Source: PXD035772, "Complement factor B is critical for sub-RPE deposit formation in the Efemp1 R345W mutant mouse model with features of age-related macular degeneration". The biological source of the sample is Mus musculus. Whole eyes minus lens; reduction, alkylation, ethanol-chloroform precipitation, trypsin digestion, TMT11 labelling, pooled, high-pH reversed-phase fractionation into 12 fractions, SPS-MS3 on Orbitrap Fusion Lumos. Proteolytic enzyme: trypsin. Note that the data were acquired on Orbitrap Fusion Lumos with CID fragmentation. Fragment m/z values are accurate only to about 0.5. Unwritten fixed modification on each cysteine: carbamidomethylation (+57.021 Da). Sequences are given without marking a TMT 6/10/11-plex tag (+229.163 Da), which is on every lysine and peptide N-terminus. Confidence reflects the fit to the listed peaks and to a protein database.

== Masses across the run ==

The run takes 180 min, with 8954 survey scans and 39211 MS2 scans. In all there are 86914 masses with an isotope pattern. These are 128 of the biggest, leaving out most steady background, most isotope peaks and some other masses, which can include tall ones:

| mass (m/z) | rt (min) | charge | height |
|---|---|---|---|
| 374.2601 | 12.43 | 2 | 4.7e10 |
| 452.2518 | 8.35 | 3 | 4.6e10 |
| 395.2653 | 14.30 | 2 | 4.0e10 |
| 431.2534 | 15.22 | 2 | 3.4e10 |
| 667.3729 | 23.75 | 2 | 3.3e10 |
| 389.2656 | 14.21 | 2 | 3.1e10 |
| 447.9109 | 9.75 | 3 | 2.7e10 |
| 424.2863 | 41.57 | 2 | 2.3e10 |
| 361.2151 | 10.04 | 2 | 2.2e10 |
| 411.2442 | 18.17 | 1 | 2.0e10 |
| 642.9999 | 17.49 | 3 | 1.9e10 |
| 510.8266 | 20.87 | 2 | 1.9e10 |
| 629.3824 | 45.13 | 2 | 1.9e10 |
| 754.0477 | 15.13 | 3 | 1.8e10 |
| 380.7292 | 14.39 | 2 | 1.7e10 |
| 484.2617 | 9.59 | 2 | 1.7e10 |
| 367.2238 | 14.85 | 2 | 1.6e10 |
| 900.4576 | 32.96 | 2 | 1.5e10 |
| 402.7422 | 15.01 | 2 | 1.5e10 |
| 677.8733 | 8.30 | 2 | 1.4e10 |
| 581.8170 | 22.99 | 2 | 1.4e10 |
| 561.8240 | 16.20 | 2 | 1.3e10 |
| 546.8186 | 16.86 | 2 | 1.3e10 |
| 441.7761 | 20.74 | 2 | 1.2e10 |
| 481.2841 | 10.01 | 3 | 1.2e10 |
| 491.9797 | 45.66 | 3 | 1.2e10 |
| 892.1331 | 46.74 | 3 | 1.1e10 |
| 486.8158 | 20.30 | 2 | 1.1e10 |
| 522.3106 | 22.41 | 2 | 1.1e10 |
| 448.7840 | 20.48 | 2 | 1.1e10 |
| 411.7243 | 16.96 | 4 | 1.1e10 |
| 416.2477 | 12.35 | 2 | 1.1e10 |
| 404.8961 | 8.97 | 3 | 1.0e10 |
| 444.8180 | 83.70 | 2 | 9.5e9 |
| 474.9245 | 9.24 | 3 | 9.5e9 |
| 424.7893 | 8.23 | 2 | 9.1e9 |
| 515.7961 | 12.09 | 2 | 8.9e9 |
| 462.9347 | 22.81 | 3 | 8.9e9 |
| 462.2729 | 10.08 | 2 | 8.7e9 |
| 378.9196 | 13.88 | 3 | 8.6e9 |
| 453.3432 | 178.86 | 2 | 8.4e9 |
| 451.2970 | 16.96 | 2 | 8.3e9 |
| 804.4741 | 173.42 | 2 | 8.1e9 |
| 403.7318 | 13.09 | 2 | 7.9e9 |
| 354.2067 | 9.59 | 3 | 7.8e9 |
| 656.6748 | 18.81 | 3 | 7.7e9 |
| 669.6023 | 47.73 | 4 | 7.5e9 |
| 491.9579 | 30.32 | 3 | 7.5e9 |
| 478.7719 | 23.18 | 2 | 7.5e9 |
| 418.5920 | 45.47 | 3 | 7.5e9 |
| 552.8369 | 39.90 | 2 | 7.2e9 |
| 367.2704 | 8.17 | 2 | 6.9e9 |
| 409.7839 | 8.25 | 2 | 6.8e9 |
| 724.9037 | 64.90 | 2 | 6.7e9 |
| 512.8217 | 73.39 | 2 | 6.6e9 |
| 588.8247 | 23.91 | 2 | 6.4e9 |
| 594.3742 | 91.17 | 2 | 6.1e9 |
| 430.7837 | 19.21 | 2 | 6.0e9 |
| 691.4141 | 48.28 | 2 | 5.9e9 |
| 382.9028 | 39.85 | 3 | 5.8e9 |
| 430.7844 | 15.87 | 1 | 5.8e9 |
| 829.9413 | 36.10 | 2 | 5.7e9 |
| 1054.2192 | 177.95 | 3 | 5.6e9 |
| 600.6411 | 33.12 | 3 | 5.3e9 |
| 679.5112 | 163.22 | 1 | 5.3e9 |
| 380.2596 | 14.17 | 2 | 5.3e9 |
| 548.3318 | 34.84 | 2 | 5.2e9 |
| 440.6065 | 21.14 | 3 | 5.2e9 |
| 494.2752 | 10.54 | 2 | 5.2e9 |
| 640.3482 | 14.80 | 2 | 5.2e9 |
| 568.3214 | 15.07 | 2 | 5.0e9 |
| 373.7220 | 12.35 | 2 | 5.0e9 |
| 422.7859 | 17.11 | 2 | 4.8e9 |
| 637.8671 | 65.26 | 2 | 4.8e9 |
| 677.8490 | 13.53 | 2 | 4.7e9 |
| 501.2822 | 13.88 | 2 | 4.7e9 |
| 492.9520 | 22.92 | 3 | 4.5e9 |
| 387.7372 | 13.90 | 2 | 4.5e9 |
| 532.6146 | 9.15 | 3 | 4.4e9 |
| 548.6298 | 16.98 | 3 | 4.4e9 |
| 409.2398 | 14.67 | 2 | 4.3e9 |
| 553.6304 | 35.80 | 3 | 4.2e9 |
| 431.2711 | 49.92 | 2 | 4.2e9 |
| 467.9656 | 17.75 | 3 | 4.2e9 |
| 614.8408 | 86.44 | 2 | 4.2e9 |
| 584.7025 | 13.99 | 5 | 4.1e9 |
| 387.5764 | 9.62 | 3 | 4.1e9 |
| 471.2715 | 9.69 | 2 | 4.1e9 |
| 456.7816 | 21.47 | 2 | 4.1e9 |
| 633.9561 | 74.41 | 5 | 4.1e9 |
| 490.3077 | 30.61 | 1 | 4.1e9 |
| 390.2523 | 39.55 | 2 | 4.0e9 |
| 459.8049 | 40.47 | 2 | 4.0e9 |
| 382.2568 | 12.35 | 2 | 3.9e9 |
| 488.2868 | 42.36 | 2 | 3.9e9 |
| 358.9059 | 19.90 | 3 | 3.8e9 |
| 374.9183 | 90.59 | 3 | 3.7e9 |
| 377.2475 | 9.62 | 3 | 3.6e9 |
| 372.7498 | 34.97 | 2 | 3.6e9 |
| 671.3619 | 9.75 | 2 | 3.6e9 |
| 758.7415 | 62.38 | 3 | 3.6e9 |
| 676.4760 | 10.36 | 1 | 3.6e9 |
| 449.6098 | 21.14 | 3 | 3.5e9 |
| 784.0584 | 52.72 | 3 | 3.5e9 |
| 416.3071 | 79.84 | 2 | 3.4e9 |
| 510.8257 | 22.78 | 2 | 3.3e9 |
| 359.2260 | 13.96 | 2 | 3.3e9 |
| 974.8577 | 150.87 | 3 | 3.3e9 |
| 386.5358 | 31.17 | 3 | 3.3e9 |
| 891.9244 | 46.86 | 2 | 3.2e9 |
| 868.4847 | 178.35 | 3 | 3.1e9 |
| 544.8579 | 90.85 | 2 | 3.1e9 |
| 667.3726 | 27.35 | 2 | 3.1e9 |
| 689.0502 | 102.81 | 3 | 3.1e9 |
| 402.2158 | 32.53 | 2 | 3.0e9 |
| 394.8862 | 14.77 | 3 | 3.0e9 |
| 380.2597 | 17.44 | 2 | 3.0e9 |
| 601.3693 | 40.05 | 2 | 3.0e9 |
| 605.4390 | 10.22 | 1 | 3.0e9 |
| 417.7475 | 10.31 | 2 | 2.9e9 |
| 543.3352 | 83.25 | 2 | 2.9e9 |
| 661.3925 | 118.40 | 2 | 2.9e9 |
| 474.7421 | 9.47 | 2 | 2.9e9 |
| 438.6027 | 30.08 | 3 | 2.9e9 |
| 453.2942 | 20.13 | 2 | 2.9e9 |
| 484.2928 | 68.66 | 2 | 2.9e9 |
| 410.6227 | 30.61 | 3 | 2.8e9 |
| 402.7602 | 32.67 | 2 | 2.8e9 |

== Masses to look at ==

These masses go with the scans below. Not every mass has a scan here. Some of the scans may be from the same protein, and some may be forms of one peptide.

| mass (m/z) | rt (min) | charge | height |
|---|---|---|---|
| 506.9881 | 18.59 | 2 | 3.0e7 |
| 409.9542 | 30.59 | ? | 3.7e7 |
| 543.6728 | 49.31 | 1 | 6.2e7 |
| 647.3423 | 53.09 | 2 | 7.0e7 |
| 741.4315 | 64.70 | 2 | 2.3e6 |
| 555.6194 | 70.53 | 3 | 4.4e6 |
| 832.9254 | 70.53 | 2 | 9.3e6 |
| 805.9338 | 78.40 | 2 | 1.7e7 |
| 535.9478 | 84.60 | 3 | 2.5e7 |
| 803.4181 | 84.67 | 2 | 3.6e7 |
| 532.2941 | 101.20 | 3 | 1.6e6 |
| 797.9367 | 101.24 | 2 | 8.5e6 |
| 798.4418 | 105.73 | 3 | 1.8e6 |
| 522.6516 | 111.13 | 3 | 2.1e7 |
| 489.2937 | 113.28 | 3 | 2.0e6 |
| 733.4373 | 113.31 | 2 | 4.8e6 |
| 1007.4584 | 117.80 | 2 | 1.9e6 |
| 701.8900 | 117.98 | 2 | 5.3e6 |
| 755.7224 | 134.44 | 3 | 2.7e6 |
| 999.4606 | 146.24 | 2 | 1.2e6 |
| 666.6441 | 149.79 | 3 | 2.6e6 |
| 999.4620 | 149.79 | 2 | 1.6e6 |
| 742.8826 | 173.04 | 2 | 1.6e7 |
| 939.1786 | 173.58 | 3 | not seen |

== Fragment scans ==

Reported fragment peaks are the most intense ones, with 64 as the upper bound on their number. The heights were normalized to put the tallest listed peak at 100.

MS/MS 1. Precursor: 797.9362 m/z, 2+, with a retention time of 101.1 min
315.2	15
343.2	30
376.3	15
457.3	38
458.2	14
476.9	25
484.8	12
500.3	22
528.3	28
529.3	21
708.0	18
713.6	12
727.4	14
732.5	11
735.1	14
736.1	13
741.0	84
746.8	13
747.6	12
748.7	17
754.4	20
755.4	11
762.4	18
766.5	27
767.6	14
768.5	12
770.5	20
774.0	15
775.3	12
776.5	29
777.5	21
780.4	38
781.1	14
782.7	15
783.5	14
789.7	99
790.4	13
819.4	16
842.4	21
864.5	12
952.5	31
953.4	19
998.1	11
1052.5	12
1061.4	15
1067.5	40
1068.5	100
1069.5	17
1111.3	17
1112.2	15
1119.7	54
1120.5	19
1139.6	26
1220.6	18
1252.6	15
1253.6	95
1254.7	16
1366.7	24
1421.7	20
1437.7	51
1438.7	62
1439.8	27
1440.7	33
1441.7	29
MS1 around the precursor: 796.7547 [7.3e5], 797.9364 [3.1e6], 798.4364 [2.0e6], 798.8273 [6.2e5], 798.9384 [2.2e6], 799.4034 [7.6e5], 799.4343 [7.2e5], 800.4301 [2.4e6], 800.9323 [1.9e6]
Best hit: LNAPENGYMK [99%]
Ions assigned: 1067.5 y7 | 457.3 b2 | 343.2 b1 | 528.3 b3 | 500.3 a3 | 754.4 b5 | 1120.5 y8-H2O | 376.3 y1 | 315.2 a1 | 1252.6 y9 | 458.2 b2 isotope | 727.4 y4 | 755.4 b5 isotope

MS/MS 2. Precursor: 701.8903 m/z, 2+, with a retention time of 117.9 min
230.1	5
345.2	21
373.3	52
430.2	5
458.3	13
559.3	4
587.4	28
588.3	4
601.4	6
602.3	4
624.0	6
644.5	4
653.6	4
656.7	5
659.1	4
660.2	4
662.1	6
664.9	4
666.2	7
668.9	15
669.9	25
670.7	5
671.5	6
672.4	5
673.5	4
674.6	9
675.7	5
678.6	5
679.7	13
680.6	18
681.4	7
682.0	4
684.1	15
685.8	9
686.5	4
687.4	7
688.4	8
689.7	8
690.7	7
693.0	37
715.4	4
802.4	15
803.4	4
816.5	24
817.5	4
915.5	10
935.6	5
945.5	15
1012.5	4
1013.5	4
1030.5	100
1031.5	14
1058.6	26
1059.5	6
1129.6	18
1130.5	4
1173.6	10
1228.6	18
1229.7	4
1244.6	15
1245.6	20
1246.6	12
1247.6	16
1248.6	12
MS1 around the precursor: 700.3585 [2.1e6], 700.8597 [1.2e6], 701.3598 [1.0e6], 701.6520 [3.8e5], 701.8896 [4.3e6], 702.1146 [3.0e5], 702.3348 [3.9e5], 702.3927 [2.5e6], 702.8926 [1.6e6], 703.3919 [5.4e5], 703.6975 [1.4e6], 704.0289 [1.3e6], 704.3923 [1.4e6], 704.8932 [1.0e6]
Best hit: DIETNLDVVR [99%]
Ions assigned: 1030.5 b7 | 373.3 y3 | 693.0 precursor-H2O 2+ | 587.4 b3 | 1058.6 y9 | 816.5 y7 | 345.2 b1 | 1228.6 b9 | 1129.6 b8 | 802.4 b5 | 945.5 y8 | 1031.5 b7 isotope | 458.3 b2 | 915.5 b6 | 688.4 b4 | 1059.5 y9 isotope | 601.4 y5 | 430.2 a2 | 1130.5 b8 isotope | 1229.7 b9 isotope | 715.4 y6 | 1012.5 b7-H2O | 559.3 a3 | 588.3 b3 isotope | 817.5 y7 isotope | 803.4 b5 isotope

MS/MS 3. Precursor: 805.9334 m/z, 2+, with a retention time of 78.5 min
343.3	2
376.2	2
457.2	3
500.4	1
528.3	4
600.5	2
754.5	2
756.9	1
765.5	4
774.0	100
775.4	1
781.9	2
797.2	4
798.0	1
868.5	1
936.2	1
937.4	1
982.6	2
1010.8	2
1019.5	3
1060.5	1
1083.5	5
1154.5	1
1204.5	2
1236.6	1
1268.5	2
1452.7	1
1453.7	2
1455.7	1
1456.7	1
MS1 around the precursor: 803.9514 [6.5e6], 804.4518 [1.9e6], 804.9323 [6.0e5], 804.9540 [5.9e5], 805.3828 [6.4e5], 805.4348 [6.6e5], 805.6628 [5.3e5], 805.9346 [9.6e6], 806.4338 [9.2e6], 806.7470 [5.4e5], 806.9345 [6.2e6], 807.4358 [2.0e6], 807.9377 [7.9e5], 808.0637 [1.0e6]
Against scan 1, the neutral mass is about 15.99 Da heavier. Shared peaks include that scan's b1, b2, b3 and y1. Shifted by that mass: that scan's y7 to 1083.5, y9 to 1268.5.
Best hit: LNAPENGYM(ox)K [90%]
Ions assigned: 1083.5 y7 | 528.3 b3 | 797.2 precursor-H2O 2+ | 457.2 b2 | 1268.5 y9 | 343.3 b1 | 376.2 y1 | 868.5 b6

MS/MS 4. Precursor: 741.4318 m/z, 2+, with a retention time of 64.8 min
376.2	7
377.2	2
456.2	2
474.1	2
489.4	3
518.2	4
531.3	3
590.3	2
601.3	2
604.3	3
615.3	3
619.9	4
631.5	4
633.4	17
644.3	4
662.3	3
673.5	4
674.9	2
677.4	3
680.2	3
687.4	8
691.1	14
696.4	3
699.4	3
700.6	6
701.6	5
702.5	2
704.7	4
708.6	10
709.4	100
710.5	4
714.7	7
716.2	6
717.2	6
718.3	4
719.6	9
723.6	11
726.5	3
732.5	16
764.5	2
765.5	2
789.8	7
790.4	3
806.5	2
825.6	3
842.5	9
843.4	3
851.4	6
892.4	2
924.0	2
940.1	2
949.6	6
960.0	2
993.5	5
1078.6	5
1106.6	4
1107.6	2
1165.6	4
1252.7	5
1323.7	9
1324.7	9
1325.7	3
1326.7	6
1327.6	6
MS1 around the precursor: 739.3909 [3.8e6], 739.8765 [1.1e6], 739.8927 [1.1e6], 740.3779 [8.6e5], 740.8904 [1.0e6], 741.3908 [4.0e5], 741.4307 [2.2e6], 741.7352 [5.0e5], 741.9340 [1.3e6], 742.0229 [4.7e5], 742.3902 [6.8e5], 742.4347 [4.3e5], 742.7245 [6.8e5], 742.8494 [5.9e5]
Best hit: SSGGLSSSTIK [99%]
Ions assigned: 732.5 precursor-H2O 2+ | 851.4 y6 | 993.5 b9 | 1106.6 b10 | 1165.6 y10 | 631.5 b5 | 518.2 b4 | 677.4 y4 | 489.4 y2 | 590.3 y3 | 892.4 b8 | 1107.6 b10 isotope | 764.5 y5

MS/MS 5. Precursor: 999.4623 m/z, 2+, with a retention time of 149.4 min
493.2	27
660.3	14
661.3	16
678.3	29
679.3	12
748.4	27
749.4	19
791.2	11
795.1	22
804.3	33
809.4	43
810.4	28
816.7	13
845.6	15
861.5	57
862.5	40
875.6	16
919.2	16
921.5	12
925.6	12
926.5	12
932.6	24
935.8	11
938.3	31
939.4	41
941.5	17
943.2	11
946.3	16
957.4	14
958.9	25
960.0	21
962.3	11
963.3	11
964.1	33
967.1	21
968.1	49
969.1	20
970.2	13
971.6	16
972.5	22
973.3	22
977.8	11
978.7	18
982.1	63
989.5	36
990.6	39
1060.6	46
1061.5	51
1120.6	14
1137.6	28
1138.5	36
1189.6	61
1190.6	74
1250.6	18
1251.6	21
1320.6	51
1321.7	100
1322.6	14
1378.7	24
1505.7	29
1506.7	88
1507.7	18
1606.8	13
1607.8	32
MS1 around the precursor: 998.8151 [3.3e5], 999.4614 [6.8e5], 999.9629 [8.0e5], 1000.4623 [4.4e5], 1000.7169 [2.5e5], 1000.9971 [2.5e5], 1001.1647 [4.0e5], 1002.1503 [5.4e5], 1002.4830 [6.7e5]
Best hit: EEM(ox)ILQAEMGQTCNV [99%]
Ions assigned: 1189.6 b8 | 861.5 b5 | 1320.6 b9 | 1060.6 b7 | 809.4 y7 | 862.5 b5 isotope | 990.6 precursor-H2O 2+ | 989.5 b6 | 938.3 y8 | 678.3 y6 | 1505.7 b11 | 810.4 y7 isotope | 1137.6 y10 | 493.2 y4 | 748.4 b4 | 972.5 b6-NH3 | 1250.6 y11 | 661.3 y6-NH3 | 971.6 b6-H2O | 660.3 y6-H2O | 1606.8 b12 | 679.3 y6 isotope

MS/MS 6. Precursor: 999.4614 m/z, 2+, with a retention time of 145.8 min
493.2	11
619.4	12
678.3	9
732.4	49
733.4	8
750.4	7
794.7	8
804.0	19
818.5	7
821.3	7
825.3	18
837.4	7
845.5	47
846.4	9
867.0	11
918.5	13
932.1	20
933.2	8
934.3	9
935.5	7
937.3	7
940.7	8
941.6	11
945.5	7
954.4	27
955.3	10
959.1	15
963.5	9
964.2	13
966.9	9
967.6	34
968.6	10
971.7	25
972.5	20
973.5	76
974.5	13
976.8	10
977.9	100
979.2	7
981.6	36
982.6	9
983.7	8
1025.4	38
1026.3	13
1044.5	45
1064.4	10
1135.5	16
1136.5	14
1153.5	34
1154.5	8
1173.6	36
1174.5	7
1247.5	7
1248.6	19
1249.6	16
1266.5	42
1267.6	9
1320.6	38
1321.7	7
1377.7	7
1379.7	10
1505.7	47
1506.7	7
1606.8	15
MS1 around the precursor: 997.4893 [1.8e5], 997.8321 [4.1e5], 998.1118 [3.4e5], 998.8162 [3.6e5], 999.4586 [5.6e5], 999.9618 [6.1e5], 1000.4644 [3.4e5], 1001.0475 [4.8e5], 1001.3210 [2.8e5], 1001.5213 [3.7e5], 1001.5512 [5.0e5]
The same precursor as scan 5, but 4 min earlier. A modification may sit on another residue here, which would move the fragments between the two sites. Shared peaks include that scan's b9, b11, b12, y4 and y6.
Best hit: EEMILQAEM(ox)GQTCNV [99%]
Ions assigned: 973.5 b6 | 732.4 b4 | 1505.7 b11 | 845.5 b5 | 1044.5 b7 | 1266.5 y11 | 1025.4 y9 | 1320.6 b9 | 1173.6 b8 | 1153.5 y10 | 954.4 y8 | 1248.6 y11-H2O | 825.3 y7 | 1249.6 y11-H2O isotope | 1135.5 y10-H2O | 1606.8 b12 | 1136.5 y10-H2O isotope | 974.5 b6 isotope | 1026.3 y9 isotope | 619.4 b3 | 493.2 y4 | 1379.7 y12 | 955.3 y8 isotope | 678.3 y6 | 846.4 b5 isotope | 1267.6 y11 isotope | 733.4 b4 isotope | 1154.5 y10 isotope | 1506.7 b11 isotope | 945.5 a6 | 1377.7 b10 | 1321.7 b9 isotope | 1174.5 b8 isotope | 937.3 y8-NH3

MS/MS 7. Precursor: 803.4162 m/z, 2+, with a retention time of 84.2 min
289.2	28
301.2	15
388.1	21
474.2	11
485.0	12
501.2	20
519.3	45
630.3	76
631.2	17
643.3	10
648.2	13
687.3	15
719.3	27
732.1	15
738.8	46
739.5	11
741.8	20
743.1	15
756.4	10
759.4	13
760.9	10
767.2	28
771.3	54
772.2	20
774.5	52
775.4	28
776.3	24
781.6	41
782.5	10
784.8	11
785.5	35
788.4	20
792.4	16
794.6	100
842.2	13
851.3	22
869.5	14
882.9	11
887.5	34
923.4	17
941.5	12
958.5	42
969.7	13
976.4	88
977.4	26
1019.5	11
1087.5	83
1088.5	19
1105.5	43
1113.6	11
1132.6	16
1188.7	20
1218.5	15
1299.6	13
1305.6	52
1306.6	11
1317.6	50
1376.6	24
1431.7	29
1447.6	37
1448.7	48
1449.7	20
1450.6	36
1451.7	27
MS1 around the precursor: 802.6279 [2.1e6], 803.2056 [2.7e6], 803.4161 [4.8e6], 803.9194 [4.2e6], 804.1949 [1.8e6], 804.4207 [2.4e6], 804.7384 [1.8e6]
Best hit: ASLEGSLAETENR [99%]
Ions assigned: 794.6 precursor-H2O 2+ | 976.4 y9 | 1087.5 b9 | 630.3 b4 | 1305.6 y12 | 774.5 b6 | 1317.6 b11 | 519.3 y4 | 1105.5 y10 | 958.5 b8 | 887.5 b7 | 1431.7 b12 | 289.2 y2 | 775.4 b6 isotope | 719.3 y6 | 977.4 y9 isotope | 388.1 b2 | 1188.7 b10 | 501.2 b3 or y4-H2O | 1218.5 y11 | 687.3 b5 | 301.2 b1 | 869.5 b7-H2O | 1299.6 b11-H2O | 648.2 y5 | 1306.6 y12 isotope | 756.4 b6-H2O

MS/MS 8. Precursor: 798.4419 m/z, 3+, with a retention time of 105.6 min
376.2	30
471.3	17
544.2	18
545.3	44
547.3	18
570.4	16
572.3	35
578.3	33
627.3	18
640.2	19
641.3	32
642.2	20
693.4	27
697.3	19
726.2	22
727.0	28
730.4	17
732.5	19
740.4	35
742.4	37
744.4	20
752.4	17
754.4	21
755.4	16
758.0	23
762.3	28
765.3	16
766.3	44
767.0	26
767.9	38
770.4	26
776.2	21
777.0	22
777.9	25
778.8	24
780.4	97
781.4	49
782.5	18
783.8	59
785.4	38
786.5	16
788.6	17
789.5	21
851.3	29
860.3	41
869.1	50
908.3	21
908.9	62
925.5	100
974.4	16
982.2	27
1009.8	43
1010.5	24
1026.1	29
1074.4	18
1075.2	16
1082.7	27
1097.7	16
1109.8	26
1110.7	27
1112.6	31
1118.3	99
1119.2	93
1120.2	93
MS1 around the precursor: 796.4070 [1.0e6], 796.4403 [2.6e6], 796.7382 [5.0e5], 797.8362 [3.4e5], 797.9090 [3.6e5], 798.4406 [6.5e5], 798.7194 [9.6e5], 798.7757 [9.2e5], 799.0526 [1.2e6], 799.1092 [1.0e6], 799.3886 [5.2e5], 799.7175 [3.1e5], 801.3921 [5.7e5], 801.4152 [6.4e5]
Best hit: LQSRPTQGPSPTEQLLGQAR [99%]
Ions assigned: 925.5 b15 2+ | 869.1 b14 2+ | 785.4 y7 | 740.4 b12 2+ | 641.3 b10 2+ | 1112.6 y10 | 1026.1 y19 2+ | 982.2 b16 2+ | 1010.5 b17 2+ | 697.3 b4-NH3 | 544.2 y5 | 471.3 b2 | 786.5 y7 isotope | 1097.7 b8

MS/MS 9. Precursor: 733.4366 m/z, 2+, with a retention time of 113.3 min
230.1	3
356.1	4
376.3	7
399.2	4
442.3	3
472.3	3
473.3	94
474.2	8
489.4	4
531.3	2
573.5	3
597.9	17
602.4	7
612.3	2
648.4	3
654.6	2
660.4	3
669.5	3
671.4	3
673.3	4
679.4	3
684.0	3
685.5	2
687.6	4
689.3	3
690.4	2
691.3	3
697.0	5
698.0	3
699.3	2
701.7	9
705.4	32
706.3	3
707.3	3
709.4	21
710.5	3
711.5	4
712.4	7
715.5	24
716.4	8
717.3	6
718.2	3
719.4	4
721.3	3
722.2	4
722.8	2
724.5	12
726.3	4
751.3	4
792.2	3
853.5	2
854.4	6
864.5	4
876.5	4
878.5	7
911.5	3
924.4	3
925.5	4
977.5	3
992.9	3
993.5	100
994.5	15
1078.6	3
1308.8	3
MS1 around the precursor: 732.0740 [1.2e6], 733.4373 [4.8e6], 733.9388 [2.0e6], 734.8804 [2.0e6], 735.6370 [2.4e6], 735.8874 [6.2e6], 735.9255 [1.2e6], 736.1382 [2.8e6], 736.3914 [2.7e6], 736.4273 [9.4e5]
Best hit: SATIIYDPK [99%]
Ions assigned: 993.5 b7 | 473.3 y2 | 715.5 b5 | 994.5 b7 isotope | 724.5 precursor-H2O 2+ | 474.2 y2 isotope | 716.4 b5 isotope | 602.4 b4 | 878.5 b6 | 376.3 y1 | 864.5 y5 | 751.3 y4 | 977.5 y6 | 1078.6 y7

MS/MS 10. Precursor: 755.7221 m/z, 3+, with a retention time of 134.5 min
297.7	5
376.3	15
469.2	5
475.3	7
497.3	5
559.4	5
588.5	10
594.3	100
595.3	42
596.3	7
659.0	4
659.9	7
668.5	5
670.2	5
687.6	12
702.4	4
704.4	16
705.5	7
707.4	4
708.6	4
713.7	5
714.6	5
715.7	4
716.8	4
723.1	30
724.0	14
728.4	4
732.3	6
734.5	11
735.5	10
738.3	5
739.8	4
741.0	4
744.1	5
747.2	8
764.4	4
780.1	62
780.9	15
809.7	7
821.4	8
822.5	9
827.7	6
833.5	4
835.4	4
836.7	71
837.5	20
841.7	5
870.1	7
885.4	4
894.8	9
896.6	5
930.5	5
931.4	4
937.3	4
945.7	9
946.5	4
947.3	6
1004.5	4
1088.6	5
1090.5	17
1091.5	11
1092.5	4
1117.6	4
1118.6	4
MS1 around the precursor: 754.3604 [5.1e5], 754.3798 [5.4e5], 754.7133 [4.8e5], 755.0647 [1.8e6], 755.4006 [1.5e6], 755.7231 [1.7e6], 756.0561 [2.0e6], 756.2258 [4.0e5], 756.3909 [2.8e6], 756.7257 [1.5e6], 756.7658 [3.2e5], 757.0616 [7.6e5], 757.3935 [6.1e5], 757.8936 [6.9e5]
Best hit: LTM(ox)LPECPEGAGGLPPPQR [99%]
Ions assigned: 594.3 y5 | 836.7 b14 2+ | 780.1 b13 2+ | 595.3 y5 isotope | 723.1 b11 2+ | 1090.5 b7 | 704.4 b4 | 687.6 b10 2+ | 1091.5 b7 isotope | 588.5 y12 2+ | 821.4 y8 | 705.5 b4 isotope | 475.3 y10 2+ | 668.5 y13 2+ | 497.3 y4 | 930.5 b6 | 764.4 y7 | 707.4 y6

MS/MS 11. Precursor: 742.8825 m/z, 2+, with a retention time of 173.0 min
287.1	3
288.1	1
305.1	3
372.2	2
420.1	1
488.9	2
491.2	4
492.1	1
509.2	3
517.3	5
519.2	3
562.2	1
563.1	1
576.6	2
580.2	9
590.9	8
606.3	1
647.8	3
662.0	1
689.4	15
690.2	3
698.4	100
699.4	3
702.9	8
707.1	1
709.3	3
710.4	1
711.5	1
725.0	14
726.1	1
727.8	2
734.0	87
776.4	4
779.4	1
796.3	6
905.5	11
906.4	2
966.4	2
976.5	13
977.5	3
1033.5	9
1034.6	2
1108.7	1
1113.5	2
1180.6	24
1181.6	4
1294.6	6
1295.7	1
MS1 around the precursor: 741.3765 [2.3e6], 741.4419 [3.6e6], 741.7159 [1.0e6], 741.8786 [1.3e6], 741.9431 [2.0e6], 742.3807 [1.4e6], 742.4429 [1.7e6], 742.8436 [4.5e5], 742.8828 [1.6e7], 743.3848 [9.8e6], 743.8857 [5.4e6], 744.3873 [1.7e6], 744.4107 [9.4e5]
Best hit: AAFGLSEAGFNTA [99%]
Ions assigned: 734.0 precursor-H2O 2+ | 1180.6 b10 | 689.4 b5 | 976.5 b8 | 905.5 b7 | 1033.5 b9 | 580.2 y6 | 796.3 y8 | 1294.6 b11 | 1181.6 b10 isotope | 776.4 b6 | 287.1 y3-H2O | 305.1 y3 | 977.5 b8 isotope | 519.2 b3 | 690.2 b5 isotope | 709.3 y7 | 509.2 y5 | 372.2 b2 | 966.4 y10 | 1034.6 b9 isotope | 906.4 b7 isotope | 710.4 y7 isotope | 1295.7 b11 isotope | 562.2 y6-H2O

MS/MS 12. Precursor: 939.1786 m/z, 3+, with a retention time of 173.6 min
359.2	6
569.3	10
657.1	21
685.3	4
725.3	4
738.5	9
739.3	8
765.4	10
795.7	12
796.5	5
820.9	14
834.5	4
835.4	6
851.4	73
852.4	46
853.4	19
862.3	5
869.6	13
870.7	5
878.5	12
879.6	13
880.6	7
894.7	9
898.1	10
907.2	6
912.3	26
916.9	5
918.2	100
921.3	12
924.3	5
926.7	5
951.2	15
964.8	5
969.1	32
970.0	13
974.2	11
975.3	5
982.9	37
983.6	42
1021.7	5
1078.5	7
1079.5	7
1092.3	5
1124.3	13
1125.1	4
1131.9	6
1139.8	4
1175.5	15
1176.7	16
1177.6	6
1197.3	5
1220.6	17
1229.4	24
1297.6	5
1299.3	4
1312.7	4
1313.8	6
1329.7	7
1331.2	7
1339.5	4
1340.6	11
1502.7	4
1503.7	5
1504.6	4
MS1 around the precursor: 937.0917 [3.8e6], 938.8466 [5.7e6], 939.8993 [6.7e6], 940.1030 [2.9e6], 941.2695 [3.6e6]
Best hit: EPIPVLPTVHYN(deam)M(ox)GGIPTNYK [95%]
Ions assigned: 851.4 y5 | 852.4 y5 isotope | 982.9 b16 2+ | 969.1 y15 2+ | 1229.4 y20 2+ | 657.1 b10 2+ | 1175.5 b9 | 820.9 y12 2+ | 869.6 b13 2+ | 1124.3 y18 2+ | 795.7 b12 2+ | 921.3 y14 2+ | 878.5 b6 | 1340.6 y10 | 974.2 b16-H2O 2+ | 898.1 b14 2+ | 765.4 b5 | 569.3 b3 | 738.5 b11 2+ | 1078.5 y8 | 1021.7 y7 | 1503.7 y11 | 926.7 b15 2+ | 1312.7 b10 | 1504.6 y11 isotope

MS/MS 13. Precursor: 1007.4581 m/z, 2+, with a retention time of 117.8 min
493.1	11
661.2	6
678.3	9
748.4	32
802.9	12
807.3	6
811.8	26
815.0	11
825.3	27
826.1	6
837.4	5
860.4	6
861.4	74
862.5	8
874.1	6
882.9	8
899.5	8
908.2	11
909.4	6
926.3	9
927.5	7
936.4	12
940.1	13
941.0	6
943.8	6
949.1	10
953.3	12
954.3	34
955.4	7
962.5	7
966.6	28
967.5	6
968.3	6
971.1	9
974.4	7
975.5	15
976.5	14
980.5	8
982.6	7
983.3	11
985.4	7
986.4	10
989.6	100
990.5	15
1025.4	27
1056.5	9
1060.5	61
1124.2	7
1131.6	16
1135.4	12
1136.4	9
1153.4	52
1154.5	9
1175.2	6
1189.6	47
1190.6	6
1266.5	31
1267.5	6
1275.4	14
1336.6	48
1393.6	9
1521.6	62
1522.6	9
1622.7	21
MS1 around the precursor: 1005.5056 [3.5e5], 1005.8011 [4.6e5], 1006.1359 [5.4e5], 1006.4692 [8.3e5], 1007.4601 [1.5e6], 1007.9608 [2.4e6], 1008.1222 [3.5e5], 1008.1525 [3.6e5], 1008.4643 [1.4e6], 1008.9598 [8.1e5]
Compared with scan 5, this peptide measures about 15.99 Da heavier. Recurring here: that scan's b4, b5, b6, b7, b8, y4 and y6. Shifted by that mass: that scan's b9 to 1336.6, b11 to 1521.6, b12 to 1622.7, y7 to 825.3, y8 to 954.3.
Best hit: EEM(ox)ILQAEM(ox)GQTCNV [99%]
Ions assigned: 989.6 b6 | 861.4 b5 | 1521.6 b11 | 1060.5 b7 | 1153.4 y10 | 1336.6 b9 | 1189.6 b8 | 954.3 y8 | 748.4 b4 | 1266.5 y11 | 1025.4 y9 | 825.3 y7 | 1622.7 b12 | 990.5 b6 isotope | 936.4 y8-H2O | 1135.4 y10-H2O | 493.1 y4 | 1154.5 y10 isotope | 1393.6 b10 | 678.3 y6 | 1522.6 b11 isotope | 862.5 b5 isotope | 955.4 y8 isotope | 826.1 y7 isotope | 1267.5 y11 isotope | 1190.6 b8 isotope | 661.2 y6-NH3 | 807.3 y7-H2O

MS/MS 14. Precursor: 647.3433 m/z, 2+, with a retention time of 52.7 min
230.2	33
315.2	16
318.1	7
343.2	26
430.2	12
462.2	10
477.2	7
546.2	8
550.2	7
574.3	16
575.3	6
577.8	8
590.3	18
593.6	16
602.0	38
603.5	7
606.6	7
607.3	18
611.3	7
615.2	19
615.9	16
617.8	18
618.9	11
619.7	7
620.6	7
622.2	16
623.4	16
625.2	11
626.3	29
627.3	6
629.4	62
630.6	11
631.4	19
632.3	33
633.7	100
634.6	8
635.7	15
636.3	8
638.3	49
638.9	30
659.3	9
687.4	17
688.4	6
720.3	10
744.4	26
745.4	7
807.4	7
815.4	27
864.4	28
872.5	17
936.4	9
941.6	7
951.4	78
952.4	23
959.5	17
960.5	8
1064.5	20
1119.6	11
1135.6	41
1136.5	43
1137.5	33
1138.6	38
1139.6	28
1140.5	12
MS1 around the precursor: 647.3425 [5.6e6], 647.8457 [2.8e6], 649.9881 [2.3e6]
Best hit: LSGSLGAGSCR [99%]
Ions assigned: 951.4 y10 | 638.3 precursor-H2O 2+ | 864.4 y9 | 815.4 b7 | 744.4 b6 | 343.2 b1 | 952.4 y10 isotope | 607.3 y6 | 687.4 b5 | 959.5 b9 | 872.5 b8 | 315.2 a1 | 574.3 b4 | 430.2 b2 | 1119.6 b10 | 462.2 y4-NH3 | 720.3 y7 | 960.5 b9 isotope | 546.2 a4 | 807.4 y8 | 318.1 y2-NH3 | 941.6 b9-H2O | 745.4 b6 isotope | 550.2 y5 | 575.3 b4 isotope | 688.4 b5 isotope

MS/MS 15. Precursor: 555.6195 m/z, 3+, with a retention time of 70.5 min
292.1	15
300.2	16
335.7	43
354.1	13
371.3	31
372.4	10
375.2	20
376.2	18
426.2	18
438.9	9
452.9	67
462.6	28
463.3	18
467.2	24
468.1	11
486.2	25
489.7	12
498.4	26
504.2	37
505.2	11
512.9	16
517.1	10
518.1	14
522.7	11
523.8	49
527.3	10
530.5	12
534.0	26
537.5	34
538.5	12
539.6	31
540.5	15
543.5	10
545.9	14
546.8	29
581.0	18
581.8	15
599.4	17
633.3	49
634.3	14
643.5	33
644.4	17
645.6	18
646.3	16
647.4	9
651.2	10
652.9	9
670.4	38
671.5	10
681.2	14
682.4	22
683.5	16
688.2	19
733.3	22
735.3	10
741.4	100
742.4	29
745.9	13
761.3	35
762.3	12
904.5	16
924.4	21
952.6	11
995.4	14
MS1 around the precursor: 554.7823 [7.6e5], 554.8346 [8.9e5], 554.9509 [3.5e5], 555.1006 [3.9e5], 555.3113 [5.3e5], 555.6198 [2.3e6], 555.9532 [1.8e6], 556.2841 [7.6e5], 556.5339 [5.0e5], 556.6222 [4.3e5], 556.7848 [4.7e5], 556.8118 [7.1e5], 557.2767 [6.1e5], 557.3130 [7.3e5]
Best hit: QQLAAYQEEAER [99%]
Ions assigned: 741.4 b5 | 452.9 b6 2+ | 633.3 y5 | 335.7 b4 2+ | 670.4 b4 | 504.2 y4 | 761.3 y6 | 742.4 b5 isotope | 462.6 y7 2+ | 498.4 y8 2+ | 486.2 b2 | 924.4 y7 | 375.2 y3 | 599.4 b3 | 904.5 b6 | 634.3 y5 isotope | 995.4 y8 | 745.9 b11 2+ | 762.3 y6 isotope | 505.2 y4 isotope | 671.5 b4 isotope

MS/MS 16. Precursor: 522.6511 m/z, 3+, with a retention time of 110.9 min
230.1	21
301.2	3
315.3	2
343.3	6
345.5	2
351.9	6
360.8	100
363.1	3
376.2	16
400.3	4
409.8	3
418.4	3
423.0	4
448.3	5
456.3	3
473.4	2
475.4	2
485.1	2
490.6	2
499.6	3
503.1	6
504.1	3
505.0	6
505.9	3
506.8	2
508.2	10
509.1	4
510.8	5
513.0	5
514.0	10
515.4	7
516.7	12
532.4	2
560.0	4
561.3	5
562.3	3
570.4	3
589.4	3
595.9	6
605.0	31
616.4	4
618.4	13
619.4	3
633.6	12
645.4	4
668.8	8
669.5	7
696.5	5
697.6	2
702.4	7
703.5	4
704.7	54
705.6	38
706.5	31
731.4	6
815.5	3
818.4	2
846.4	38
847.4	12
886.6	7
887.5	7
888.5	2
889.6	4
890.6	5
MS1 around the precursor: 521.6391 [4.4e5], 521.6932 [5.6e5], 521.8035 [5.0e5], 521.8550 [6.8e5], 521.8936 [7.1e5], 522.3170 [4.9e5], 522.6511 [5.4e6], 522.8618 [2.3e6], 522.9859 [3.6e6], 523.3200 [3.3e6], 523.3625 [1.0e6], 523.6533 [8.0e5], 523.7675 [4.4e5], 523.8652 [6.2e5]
Best hit: AFLGIDSTRK [99%]
Ions assigned: 360.8 y4 2+ | 846.4 b6 | 376.2 y1 | 618.4 b4 | 516.7 precursor-H2O 3+ | 633.6 y3 or y9 2+ | 847.4 b6 isotope | 731.4 b5 | 561.3 b3 | 448.3 b2 | 301.2 b1 | 619.4 b4 isotope | 562.3 b3 isotope | 532.4 y2

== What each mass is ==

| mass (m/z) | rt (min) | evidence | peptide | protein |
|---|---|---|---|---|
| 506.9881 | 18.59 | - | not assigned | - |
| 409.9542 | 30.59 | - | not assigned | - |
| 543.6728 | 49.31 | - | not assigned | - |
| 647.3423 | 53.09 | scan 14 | LSGSLGAGSCR | Krt17 (or a close relative) |
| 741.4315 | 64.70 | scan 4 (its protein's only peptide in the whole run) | SSGGLSSSTIK | Krt6a (or a close relative) (rests on one peptide) |
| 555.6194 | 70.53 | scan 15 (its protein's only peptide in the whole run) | QQLAAYQEEAER | Homer1 (rests on one peptide) |
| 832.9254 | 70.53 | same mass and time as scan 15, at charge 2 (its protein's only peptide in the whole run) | QQLAAYQEEAER | Homer1 (rests on one peptide) |
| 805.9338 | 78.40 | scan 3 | LNAPENGYM(ox)K | Srpx |
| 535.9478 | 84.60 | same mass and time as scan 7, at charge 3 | ASLEGSLAETENR | Krt17 (or a close relative) |
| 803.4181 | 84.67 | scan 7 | ASLEGSLAETENR | Krt17 (or a close relative) |
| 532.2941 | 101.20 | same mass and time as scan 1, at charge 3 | LNAPENGYMK | Srpx |
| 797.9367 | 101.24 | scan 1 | LNAPENGYMK | Srpx |
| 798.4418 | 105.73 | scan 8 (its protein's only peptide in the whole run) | LQSRPTQGPSPTEQLLGQAR | Nos3 (rests on one peptide) |
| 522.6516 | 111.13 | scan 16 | AFLGIDSTRK | Abca4 |
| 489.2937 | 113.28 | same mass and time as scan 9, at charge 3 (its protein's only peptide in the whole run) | SATIIYDPK | Atp7a (rests on one peptide) |
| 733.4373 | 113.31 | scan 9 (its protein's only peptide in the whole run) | SATIIYDPK | Atp7a (rests on one peptide) |
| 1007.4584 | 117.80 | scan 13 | EEM(ox)ILQAEM(ox)GQTCNV | Srpx |
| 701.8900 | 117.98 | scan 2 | DIETNLDVVR | Abca4 |
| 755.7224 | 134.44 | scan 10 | LTM(ox)LPECPEGAGGLPPPQR | Abca4 |
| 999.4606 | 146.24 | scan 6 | EEMILQAEM(ox)GQTCNV | Srpx |
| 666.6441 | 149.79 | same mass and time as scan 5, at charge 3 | EEM(ox)ILQAEMGQTCNV | Srpx |
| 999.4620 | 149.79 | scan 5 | EEM(ox)ILQAEMGQTCNV | Srpx |
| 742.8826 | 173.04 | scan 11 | AAFGLSEAGFNTA | Sdha |
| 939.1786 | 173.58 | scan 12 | EPIPVLPTVHYN(deam)M(ox)GGIPTNYK | Sdha |

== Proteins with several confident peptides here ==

- Scans 1, 3, 5, 6 and 13: 2 peptides of Sushi-repeat-containing protein SRPX (Srpx, Q9R0M3). These scans cover residues 265-274 and 450-464 of its 464 residues.
- Scans 2, 10 and 16: 3 peptides of Retinal-specific phospholipid-transporting ATPase ABCA4 (Abca4, O35600). These scans cover residues 347-356, 993-1002 and 1495-1513 of its 2310 residues.
- Scans 7 and 14: 2 peptides of Keratin, type I cytoskeletal 17 (Krt17, Q9QWL7). These scans cover residues 31-41 and 322-334 of its 433 residues.
- Scans 11 and 12: 2 peptides of Succinate dehydrogenase [ubiquinone] flavoprotein subunit, mitochondrial (Sdha, Q8K2B3). These scans cover residues 76-88 and 398-418 of its 664 residues.